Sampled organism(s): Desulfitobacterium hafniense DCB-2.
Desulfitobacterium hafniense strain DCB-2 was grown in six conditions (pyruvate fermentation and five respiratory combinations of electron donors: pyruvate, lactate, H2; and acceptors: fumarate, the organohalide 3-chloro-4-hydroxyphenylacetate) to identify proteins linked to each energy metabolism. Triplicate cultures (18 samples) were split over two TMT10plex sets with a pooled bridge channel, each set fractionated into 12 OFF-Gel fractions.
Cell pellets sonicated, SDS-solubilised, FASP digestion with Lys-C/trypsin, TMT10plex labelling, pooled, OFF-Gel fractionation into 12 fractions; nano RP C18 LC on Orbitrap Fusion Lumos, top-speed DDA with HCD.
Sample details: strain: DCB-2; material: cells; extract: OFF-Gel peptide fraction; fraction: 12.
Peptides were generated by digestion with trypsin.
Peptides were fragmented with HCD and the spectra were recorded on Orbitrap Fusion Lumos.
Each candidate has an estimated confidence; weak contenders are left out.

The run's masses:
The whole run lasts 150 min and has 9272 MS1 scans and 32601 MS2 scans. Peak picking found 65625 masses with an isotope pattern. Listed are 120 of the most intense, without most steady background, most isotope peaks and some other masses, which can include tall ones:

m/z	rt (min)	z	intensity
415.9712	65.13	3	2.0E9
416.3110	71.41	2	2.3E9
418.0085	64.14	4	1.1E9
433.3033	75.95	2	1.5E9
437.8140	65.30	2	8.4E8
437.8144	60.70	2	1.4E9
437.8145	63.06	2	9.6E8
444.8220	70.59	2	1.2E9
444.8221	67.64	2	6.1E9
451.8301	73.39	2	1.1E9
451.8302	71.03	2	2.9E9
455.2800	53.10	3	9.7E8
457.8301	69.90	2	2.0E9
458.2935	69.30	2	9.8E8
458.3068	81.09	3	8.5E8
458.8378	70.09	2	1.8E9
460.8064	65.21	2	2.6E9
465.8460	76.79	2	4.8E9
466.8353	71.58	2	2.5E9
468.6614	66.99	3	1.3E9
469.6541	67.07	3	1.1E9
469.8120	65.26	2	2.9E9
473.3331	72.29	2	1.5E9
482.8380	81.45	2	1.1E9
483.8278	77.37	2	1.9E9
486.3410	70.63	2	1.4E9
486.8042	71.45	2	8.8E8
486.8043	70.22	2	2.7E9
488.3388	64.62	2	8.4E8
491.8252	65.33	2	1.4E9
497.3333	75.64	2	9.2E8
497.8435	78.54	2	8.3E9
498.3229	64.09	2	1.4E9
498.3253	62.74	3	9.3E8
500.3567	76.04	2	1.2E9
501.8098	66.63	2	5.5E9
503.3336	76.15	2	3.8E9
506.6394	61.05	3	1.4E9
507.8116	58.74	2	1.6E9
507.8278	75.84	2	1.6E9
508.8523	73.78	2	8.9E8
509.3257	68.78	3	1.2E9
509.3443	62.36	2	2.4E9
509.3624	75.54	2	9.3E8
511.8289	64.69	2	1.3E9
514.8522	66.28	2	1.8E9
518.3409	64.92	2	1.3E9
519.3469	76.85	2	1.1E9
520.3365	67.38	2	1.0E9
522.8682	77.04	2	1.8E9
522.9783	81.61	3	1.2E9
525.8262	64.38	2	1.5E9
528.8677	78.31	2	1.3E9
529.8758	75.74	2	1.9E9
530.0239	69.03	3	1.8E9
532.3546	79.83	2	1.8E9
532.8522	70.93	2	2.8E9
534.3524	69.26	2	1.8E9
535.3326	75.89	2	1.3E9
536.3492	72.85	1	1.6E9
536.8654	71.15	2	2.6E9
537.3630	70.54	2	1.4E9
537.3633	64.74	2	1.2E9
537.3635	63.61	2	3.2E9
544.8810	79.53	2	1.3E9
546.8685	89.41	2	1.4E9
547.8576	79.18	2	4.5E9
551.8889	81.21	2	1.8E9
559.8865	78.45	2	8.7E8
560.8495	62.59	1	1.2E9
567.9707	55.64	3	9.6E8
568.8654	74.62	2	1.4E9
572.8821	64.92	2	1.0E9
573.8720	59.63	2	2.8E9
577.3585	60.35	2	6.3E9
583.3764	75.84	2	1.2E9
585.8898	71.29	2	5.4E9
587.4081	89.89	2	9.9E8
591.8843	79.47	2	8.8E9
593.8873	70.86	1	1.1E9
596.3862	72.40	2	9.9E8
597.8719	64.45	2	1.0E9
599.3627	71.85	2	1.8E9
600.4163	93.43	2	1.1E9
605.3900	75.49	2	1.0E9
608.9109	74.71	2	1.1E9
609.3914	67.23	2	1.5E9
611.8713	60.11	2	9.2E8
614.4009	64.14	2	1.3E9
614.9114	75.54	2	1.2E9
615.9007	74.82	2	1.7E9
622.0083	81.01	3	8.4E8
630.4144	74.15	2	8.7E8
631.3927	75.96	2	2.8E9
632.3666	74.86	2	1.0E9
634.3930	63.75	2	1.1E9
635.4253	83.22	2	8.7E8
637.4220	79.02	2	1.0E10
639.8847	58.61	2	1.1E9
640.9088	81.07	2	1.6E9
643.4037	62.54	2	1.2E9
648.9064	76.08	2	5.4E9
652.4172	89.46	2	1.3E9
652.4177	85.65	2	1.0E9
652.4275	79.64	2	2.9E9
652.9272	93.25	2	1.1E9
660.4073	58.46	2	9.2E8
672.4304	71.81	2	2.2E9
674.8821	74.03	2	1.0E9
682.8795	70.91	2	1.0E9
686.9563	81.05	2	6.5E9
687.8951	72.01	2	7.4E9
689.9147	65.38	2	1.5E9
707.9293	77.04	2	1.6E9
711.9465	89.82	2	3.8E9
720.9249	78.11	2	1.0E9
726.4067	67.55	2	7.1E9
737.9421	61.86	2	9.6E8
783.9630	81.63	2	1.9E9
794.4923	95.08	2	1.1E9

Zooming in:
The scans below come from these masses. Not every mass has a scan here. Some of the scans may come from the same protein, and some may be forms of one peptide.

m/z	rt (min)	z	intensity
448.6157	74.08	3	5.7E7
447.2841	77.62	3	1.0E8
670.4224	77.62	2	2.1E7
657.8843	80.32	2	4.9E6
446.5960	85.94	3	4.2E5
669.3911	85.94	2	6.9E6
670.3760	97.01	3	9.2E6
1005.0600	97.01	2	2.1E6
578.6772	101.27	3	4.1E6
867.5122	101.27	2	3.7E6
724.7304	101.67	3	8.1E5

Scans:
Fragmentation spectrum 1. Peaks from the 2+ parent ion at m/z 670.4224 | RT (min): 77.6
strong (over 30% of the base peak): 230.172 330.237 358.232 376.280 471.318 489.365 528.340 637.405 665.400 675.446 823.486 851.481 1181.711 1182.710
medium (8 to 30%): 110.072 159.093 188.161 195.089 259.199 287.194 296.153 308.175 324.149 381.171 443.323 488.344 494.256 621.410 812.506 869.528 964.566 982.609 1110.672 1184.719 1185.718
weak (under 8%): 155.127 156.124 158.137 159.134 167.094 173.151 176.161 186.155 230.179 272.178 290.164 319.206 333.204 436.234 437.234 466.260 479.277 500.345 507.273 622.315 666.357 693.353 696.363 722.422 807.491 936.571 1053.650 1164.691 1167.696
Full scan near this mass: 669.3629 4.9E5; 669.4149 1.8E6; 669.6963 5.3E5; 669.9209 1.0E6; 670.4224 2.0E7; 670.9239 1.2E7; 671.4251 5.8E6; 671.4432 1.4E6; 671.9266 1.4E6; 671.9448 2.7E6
Peak assignments:
m/z 110.072: immonium H
m/z 159.093: immonium W
m/z 167.094: int. GH-CO
m/z 195.089: int. GH
m/z 230.172: whole tag
m/z 259.199: a1
m/z 287.194: b1
m/z 296.153: int. HW-CO
m/z 308.175: int. LGH
m/z 324.149: int. HW
m/z 330.237: a2
m/z 333.204: b5++
m/z 358.232: b2
m/z 376.280: y1
m/z 381.171: int. GHW
m/z 437.234: int. HWI
m/z 443.323: a3
m/z 471.318: b3
m/z 489.365: y2
m/z 494.256: int. LGHW
m/z 500.345: a4
m/z 528.340: b4
m/z 637.405: a5
m/z 665.400: b5
m/z 675.446: y3
m/z 812.506: y4
m/z 823.486: a6
m/z 851.481: b6
m/z 869.528: y5
m/z 936.571: a7
m/z 964.566: b7
m/z 982.609: y6
m/z 1053.650: y7
Best match: [TMT6plex]-GALGHWIK[TMT6plex]
Match confidence: 60%
Runners-up: [TMT6plex]-GALGHWLK[TMT6plex] (40%)
Protein: Hydrogen:quinone oxidoreductase (Dhaf_2742, B8FWF6)

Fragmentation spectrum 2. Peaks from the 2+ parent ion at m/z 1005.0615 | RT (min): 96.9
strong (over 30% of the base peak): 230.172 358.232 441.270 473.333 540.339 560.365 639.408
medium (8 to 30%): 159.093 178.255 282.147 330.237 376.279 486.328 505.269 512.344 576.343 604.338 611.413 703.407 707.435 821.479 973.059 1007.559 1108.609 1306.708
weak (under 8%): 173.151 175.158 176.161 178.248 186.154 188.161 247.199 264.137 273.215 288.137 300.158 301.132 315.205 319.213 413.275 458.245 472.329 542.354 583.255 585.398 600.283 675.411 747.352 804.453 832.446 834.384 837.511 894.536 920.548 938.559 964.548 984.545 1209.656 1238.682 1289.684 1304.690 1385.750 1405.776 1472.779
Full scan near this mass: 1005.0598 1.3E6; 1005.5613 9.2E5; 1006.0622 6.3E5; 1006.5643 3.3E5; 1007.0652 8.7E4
Peak assignments:
m/z 159.093: immonium W
m/z 230.172: whole tag
m/z 282.147: int. PTT-H2O
m/z 288.137: int. TW
m/z 300.158: int. PTT
m/z 301.132: int. WN
m/z 330.237: a1
m/z 358.232: b1
m/z 376.279: y1
m/z 441.270: b2-CH4SO
m/z 473.333: y2
m/z 505.269: b2
m/z 540.339: b3-CH4SO
m/z 542.354: y3-H2O
m/z 560.365: y3
m/z 576.343: a3
m/z 600.283: int. PTTWN
m/z 604.338: b3
m/z 639.408: b4-CH4SO
m/z 675.411: a4
m/z 703.407: b4
m/z 707.435: y4
m/z 747.352: int. PTTWNF
m/z 804.453: y5-NH3
m/z 821.479: y5
m/z 837.511: b6-CH4SO
m/z 938.559: b7-CH4SO
m/z 973.059: prec-CH4SO++
m/z 984.545: b7-H2O
m/z 1007.559: y6
m/z 1108.609: y7
m/z 1209.656: y8
m/z 1238.682: b9-CH4SO
m/z 1289.684: y9-NH3
m/z 1306.708: y9
m/z 1385.750: b10-CH4SO
m/z 1405.776: y10
m/z 1472.779: b11-CH4SO
Best match: [TMT6plex]-QM[Oxidation]VVPTTWNFSPK[TMT6plex]
Match confidence: 99%
Protein: Hydrogen:quinone oxidoreductase (Dhaf_2742, B8FWF6)

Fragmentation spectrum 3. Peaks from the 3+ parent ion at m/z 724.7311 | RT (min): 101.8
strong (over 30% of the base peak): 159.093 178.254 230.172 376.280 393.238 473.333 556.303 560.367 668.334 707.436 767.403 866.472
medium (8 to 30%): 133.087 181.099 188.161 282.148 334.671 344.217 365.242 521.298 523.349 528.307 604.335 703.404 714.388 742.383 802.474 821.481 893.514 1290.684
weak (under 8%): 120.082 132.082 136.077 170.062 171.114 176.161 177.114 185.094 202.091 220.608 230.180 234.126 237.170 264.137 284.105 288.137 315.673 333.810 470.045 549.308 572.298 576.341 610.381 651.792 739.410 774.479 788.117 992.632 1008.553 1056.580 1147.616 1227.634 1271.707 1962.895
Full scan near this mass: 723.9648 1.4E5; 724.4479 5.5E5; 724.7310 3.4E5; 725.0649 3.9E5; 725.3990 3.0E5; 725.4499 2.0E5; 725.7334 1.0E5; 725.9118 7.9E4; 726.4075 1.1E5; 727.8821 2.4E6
Compared with scan 2, the neutral mass is about 163.06 Da heavier. Recurring here: that scan's y1, y2, y3, y4 and y5. Moved by the same mass: that scan's b1 to 521.298 (b2 here), b2 to 668.334 (b3 here), b3 to 767.403 (b4 here), b4 to 866.472 (b5 here).
Peak assignments:
m/z 120.082: immonium F
m/z 136.077: immonium Y
m/z 159.093: immonium W
m/z 185.094: int. SP
m/z 230.172: whole tag
m/z 237.170: y2++
m/z 288.137: int. TW
m/z 365.242: a1
m/z 376.280: y1
m/z 393.238: b1
m/z 473.333: y2
m/z 521.298: b2
m/z 560.367: y3
m/z 604.335: b3-CH4SO
m/z 668.334: b3
m/z 703.404: b4-CH4SO
m/z 707.436: y4
m/z 739.410: a4
m/z 767.403: b4
m/z 802.474: b5-CH4SO
m/z 821.481: y5
m/z 866.472: b5
m/z 1147.616: b8-H2O
Best match: [TMT6plex]-YQM[Oxidation]VVPTTWNFSPK[TMT6plex]
Match confidence: 99%
Protein: Hydrogen:quinone oxidoreductase (Dhaf_2742, B8FWF6)

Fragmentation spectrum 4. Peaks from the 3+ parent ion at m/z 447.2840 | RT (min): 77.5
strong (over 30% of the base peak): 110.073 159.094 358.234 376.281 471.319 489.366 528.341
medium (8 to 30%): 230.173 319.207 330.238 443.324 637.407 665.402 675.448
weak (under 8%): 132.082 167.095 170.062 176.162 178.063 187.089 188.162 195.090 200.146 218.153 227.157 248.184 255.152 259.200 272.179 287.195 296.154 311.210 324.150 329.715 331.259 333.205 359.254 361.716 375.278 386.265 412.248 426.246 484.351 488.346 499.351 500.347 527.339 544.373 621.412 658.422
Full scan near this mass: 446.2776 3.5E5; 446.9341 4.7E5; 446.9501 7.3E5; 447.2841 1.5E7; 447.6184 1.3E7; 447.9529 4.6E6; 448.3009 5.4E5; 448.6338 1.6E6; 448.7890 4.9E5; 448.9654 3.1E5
Peak assignments:
m/z 110.073: immonium H
m/z 159.094: immonium W
m/z 167.095: int. GH-CO
m/z 195.090: int. GH
m/z 230.173: whole tag
m/z 259.200: a1
m/z 287.195: b1
m/z 296.154: int. HW-CO
m/z 324.150: int. HW
m/z 329.715: y3-NH3++
m/z 330.238: a2
m/z 333.205: b5++
m/z 358.234: b2
m/z 359.254: y1-NH3
m/z 376.281: y1
m/z 426.246: b6++
m/z 443.324: a3
m/z 471.319: b3
m/z 489.366: y2
m/z 500.347: a4
m/z 528.341: b4
m/z 637.407: a5
m/z 658.422: y3-NH3
m/z 665.402: b5
m/z 675.448: y3
Best match: [TMT6plex]-GALGHWIK[TMT6plex]
Match confidence: 60%
Runners-up: [TMT6plex]-GALGHWLK[TMT6plex] (40%)
Protein: Hydrogen:quinone oxidoreductase (Dhaf_2742, B8FWF6)

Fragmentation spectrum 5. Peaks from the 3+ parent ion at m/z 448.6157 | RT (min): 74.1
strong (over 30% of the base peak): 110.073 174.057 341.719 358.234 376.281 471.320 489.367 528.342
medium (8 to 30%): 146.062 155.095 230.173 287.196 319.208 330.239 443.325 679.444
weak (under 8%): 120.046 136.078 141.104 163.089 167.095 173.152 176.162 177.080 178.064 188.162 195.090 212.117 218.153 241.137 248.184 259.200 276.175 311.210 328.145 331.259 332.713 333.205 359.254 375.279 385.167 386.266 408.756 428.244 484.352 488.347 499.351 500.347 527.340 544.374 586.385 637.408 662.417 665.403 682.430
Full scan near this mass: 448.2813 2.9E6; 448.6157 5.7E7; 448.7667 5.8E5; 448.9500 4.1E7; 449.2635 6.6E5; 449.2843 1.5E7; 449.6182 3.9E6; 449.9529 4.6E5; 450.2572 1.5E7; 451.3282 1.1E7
Peak assignments:
m/z 110.073: immonium H
m/z 167.095: int. GH-CO
m/z 195.090: int. GH
m/z 230.173: whole tag
m/z 259.200: a1
m/z 287.196: b1
m/z 328.145: int. HW[Trp->Kynurenin]
m/z 330.239: a2
m/z 333.205: b5++
m/z 358.234: b2
m/z 359.254: y1-NH3
m/z 376.281: y1
m/z 385.167: int. GHW[Trp->Kynurenin]
m/z 408.756: y4++
m/z 428.244: b6++
m/z 443.325: a3
m/z 471.320: b3
m/z 489.367: y2
m/z 500.347: a4
m/z 528.342: b4
m/z 637.408: a5
m/z 662.417: y3-NH3
m/z 665.403: b5
m/z 679.444: y3
Best match: [TMT6plex]-GALGHW[Trp->Kynurenin]IK[TMT6plex]
Match confidence: 70%
Runners-up: [TMT6plex]-GALGHW[Trp->Kynurenin]LK[TMT6plex] (20%)
Protein: Hydrogen:quinone oxidoreductase (Dhaf_2742, B8FWF6)

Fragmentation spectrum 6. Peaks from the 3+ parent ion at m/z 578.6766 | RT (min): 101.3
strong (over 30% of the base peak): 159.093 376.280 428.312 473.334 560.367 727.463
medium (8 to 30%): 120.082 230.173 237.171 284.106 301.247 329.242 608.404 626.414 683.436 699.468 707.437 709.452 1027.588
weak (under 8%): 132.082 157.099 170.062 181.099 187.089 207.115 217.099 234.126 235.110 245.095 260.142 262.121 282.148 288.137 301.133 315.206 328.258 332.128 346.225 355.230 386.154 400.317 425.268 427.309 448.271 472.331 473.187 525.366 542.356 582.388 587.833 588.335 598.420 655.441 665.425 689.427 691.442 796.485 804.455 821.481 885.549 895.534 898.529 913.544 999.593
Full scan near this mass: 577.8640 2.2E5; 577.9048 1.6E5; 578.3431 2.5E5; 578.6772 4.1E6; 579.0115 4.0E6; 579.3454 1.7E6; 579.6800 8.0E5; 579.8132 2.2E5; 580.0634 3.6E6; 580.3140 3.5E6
Against scan 2, the neutral mass is about 275.10 Da lighter. Recurring here: that scan's y1, y2, y3, y4 and y5. Moved by the same mass: scan 2's b3 to 329.242 (b1 here), b4 to 428.312 (b2 here).
Peak assignments:
m/z 120.082: immonium F
m/z 159.093: immonium W
m/z 207.115: int. FS-CO
m/z 217.099: int. FS-H2O
m/z 230.173: whole tag
m/z 234.126: int. NF-CO
m/z 235.110: int. FS
m/z 237.171: y2++
m/z 260.142: int. TW-CO
m/z 262.121: int. NF
m/z 288.137: int. TW
m/z 301.133: int. WN
m/z 301.247: a1
m/z 329.242: b1
m/z 376.280: y1
m/z 400.317: a2
m/z 428.312: b2
m/z 473.334: y2
m/z 525.366: b3
m/z 542.356: y3-H2O
m/z 560.367: y3
m/z 598.420: a4
m/z 608.404: b4-H2O
m/z 626.414: b4
m/z 689.427: y4-H2O
m/z 699.468: a5
m/z 707.437: y4
m/z 709.452: b5-H2O
m/z 727.463: b5
m/z 804.455: y5-NH3
m/z 821.481: y5
m/z 885.549: a6
m/z 895.534: b6-H2O
m/z 913.544: b6
m/z 999.593: a7
m/z 1027.588: b7
Best match: [TMT6plex]-VVPTTWNFSPK[TMT6plex]
Match confidence: 99%
Protein: Hydrogen:quinone oxidoreductase (Dhaf_2742, B8FWF6)

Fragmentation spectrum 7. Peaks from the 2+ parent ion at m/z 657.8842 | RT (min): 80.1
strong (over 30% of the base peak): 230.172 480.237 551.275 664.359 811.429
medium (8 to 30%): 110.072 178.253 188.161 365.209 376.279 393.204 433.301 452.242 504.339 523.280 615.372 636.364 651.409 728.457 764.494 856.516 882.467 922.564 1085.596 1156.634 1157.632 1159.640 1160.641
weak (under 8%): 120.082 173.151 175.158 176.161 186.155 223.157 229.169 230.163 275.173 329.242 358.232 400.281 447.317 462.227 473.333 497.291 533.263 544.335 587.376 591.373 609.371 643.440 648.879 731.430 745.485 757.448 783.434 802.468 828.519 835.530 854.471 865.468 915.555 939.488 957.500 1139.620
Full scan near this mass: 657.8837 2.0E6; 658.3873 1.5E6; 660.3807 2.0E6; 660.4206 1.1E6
Peak assignments:
m/z 120.082: immonium F
m/z 230.172: whole tag
m/z 365.209: a1
m/z 376.279: y1
m/z 393.204: b1
m/z 433.301: y2
m/z 452.242: a2
m/z 462.227: b2-H2O
m/z 480.237: b2
m/z 504.339: y3
m/z 523.280: a3
m/z 533.263: b3-H2O
m/z 551.275: b3
m/z 636.364: a4
m/z 648.879: prec-H2O++
m/z 651.409: y4
m/z 664.359: b4
m/z 764.494: y5
m/z 783.434: a5
m/z 811.429: b5
m/z 835.530: y6
m/z 854.471: a6
m/z 882.467: b6
m/z 922.564: y7
m/z 939.488: b7
Best match: [TMT6plex]-M[Dioxidation]SALFAGK[TMT6plex]
Match confidence: 90%
Protein: Hydrogen:quinone oxidoreductase (Dhaf_2742, B8FWF6)

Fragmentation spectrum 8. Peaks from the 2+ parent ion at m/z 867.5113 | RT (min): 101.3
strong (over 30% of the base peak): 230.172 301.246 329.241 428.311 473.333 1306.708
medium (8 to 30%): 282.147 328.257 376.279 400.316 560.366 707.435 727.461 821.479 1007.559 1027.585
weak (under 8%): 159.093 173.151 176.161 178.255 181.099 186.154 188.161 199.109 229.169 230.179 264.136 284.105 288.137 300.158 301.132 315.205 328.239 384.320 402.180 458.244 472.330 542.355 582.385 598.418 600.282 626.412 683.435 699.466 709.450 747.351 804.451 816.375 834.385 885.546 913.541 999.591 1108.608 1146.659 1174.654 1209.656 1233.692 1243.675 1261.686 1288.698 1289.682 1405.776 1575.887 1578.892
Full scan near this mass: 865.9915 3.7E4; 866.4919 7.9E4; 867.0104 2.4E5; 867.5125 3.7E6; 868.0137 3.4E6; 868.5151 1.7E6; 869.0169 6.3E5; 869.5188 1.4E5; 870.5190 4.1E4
Same neutral mass as scan 6, at another charge and at about the same time. The peaks in common include scan 6's b5, b6, b7, y1, y2, y3, y4 and y5.
Peak assignments:
m/z 159.093: immonium W
m/z 181.099: int. PT-H2O
m/z 199.109: int. PT
m/z 230.172: whole tag
m/z 282.147: int. PTT-H2O
m/z 288.137: int. TW
m/z 300.158: int. PTT
m/z 301.132: int. WN
m/z 301.246: a1
m/z 329.241: b1
m/z 376.279: y1
m/z 400.316: a2
m/z 402.180: int. TWN
m/z 428.311: b2
m/z 473.333: y2
m/z 542.355: y3-H2O
m/z 560.366: y3
m/z 598.418: a4
m/z 600.282: int. PTTWN
m/z 626.412: b4
m/z 699.466: a5
m/z 707.435: y4
m/z 709.450: b5-H2O
m/z 727.461: b5
m/z 747.351: int. PTTWNF
m/z 804.451: y5-NH3
m/z 821.479: y5
m/z 885.546: a6
m/z 913.541: b6
m/z 999.591: a7
m/z 1007.559: y6
m/z 1027.585: b7
m/z 1108.608: y7
m/z 1146.659: a8
m/z 1174.654: b8
m/z 1209.656: y8
m/z 1233.692: a9
m/z 1243.675: b9-H2O
m/z 1261.686: b9
m/z 1288.698: y9-H2O
m/z 1289.682: y9-NH3
m/z 1306.708: y9
m/z 1405.776: y10
Best match: [TMT6plex]-VVPTTWNFSPK[TMT6plex]
Match confidence: 99%
Protein: Hydrogen:quinone oxidoreductase (Dhaf_2742, B8FWF6)

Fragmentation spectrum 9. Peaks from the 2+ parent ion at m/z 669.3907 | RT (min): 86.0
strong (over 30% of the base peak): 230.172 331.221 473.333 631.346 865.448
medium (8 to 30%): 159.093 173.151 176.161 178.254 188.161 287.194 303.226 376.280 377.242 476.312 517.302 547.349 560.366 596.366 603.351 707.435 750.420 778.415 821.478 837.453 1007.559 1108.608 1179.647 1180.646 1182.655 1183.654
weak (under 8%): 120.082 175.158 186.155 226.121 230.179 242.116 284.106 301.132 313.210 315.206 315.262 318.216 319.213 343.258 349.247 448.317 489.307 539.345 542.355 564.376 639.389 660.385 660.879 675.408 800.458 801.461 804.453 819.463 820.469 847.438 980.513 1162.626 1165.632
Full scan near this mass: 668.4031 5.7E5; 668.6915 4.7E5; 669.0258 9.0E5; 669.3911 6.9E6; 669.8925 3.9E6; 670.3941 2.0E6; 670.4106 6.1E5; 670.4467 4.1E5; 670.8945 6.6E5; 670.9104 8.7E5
Against scan 6, the neutral mass is about 396.24 Da lighter. Recurring here: scan 6's y1, y2, y3, y4 and y5. Moved by the same mass: that scan's b5 to 331.221 (b1 here), b6 to 517.302 (b2 here), b7 to 631.346 (b3 here).
Peak assignments:
m/z 120.082: immonium F
m/z 159.093: immonium W
m/z 230.172: whole tag
m/z 301.132: int. WN
m/z 303.226: a1
m/z 331.221: b1
m/z 376.280: y1
m/z 473.333: y2
m/z 489.307: a2
m/z 517.302: b2
m/z 542.355: y3-H2O
m/z 560.366: y3
m/z 603.351: a3
m/z 631.346: b3
m/z 660.385: prec-H2O++
m/z 660.879: prec-NH3++
m/z 707.435: y4
m/z 750.420: a4
m/z 778.415: b4
m/z 804.453: y5-NH3
m/z 821.478: y5
m/z 837.453: a5
m/z 847.438: b5-H2O
m/z 865.448: b5
m/z 1007.559: y6
Best match: [TMT6plex]-TWNFSPK[TMT6plex]
Match confidence: 99%
Protein: Hydrogen:quinone oxidoreductase (Dhaf_2742, B8FWF6)

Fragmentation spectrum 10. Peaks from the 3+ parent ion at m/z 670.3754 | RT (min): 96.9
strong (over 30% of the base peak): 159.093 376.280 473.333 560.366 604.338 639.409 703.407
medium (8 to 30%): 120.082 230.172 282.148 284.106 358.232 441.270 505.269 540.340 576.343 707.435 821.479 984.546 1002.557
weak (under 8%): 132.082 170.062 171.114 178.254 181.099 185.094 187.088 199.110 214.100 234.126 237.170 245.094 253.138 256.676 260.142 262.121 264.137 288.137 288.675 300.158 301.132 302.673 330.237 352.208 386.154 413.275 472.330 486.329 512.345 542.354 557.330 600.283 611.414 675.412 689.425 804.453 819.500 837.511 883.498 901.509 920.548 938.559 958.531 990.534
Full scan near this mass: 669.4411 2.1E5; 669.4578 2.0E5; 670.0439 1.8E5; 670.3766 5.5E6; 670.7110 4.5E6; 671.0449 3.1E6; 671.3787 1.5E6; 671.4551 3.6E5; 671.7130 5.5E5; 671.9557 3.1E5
The same neutral mass as scan 2, in a different charge state and at about the same time. The peaks in common include scan 2's b2, b3, b4, y1, y2, y3, y4 and y5.
Peak assignments:
m/z 120.082: immonium F
m/z 159.093: immonium W
m/z 171.114: int. PT-CO
m/z 181.099: int. PT-H2O
m/z 185.094: int. SP
m/z 199.110: int. PT
m/z 230.172: whole tag
m/z 234.126: int. NF-CO
m/z 237.170: y2++
m/z 260.142: int. TW-CO
m/z 262.121: int. NF
m/z 282.148: int. PTT-H2O
m/z 288.137: int. TW
m/z 300.158: int. PTT
m/z 301.132: int. WN
m/z 330.237: a1
m/z 358.232: b1
m/z 376.280: y1
m/z 441.270: b2-CH4SO
m/z 473.333: y2
m/z 505.269: b2
m/z 540.340: b3-CH4SO
m/z 542.354: y3-H2O
m/z 560.366: y3
m/z 576.343: a3
m/z 600.283: int. PTTWN
m/z 604.338: b3
m/z 639.409: b4-CH4SO
m/z 675.412: a4
m/z 689.425: y4-H2O
m/z 703.407: b4
m/z 707.435: y4
m/z 804.453: y5-NH3
m/z 821.479: y5
m/z 837.511: b6-CH4SO
m/z 883.498: b6-H2O
m/z 901.509: b6
m/z 938.559: b7-CH4SO
m/z 984.546: b7-H2O
m/z 990.534: y6-NH3
m/z 1002.557: b7
Best match: [TMT6plex]-QM[Oxidation]VVPTTWNFSPK[TMT6plex]
Match confidence: 99%
Protein: Hydrogen:quinone oxidoreductase (Dhaf_2742, B8FWF6)

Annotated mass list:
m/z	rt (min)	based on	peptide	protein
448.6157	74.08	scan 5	[TMT6plex]-GALGHW[Trp->Kynurenin]IK[TMT6plex] (I or L uncertain)	Hydrogen:quinone oxidoreductase (B8FWF6)
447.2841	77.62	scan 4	[TMT6plex]-GALGHWIK[TMT6plex] (I or L uncertain)	Hydrogen:quinone oxidoreductase (B8FWF6)
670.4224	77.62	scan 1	[TMT6plex]-GALGHWIK[TMT6plex] (I or L uncertain)	Hydrogen:quinone oxidoreductase (B8FWF6)
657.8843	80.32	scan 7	[TMT6plex]-M[Dioxidation]SALFAGK[TMT6plex]	Hydrogen:quinone oxidoreductase (B8FWF6)
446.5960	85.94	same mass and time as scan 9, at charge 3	[TMT6plex]-TWNFSPK[TMT6plex]	Hydrogen:quinone oxidoreductase (B8FWF6)
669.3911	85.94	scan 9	[TMT6plex]-TWNFSPK[TMT6plex]	Hydrogen:quinone oxidoreductase (B8FWF6)
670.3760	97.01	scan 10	[TMT6plex]-QM[Oxidation]VVPTTWNFSPK[TMT6plex]	Hydrogen:quinone oxidoreductase (B8FWF6)
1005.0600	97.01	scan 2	[TMT6plex]-QM[Oxidation]VVPTTWNFSPK[TMT6plex]	Hydrogen:quinone oxidoreductase (B8FWF6)
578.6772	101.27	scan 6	[TMT6plex]-VVPTTWNFSPK[TMT6plex]	Hydrogen:quinone oxidoreductase (B8FWF6)
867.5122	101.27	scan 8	[TMT6plex]-VVPTTWNFSPK[TMT6plex]	Hydrogen:quinone oxidoreductase (B8FWF6)
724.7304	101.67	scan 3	[TMT6plex]-YQM[Oxidation]VVPTTWNFSPK[TMT6plex]	Hydrogen:quinone oxidoreductase (B8FWF6)

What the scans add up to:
- Scans 1, 2, 3, 4, 5, 6, 7, 8, 9 and 10: 6 peptides of Hydrogen:quinone oxidoreductase (Dhaf_2742, B8FWF6). These scans cover residues 187-194, 431-438 and 447-460 of its 518 residues.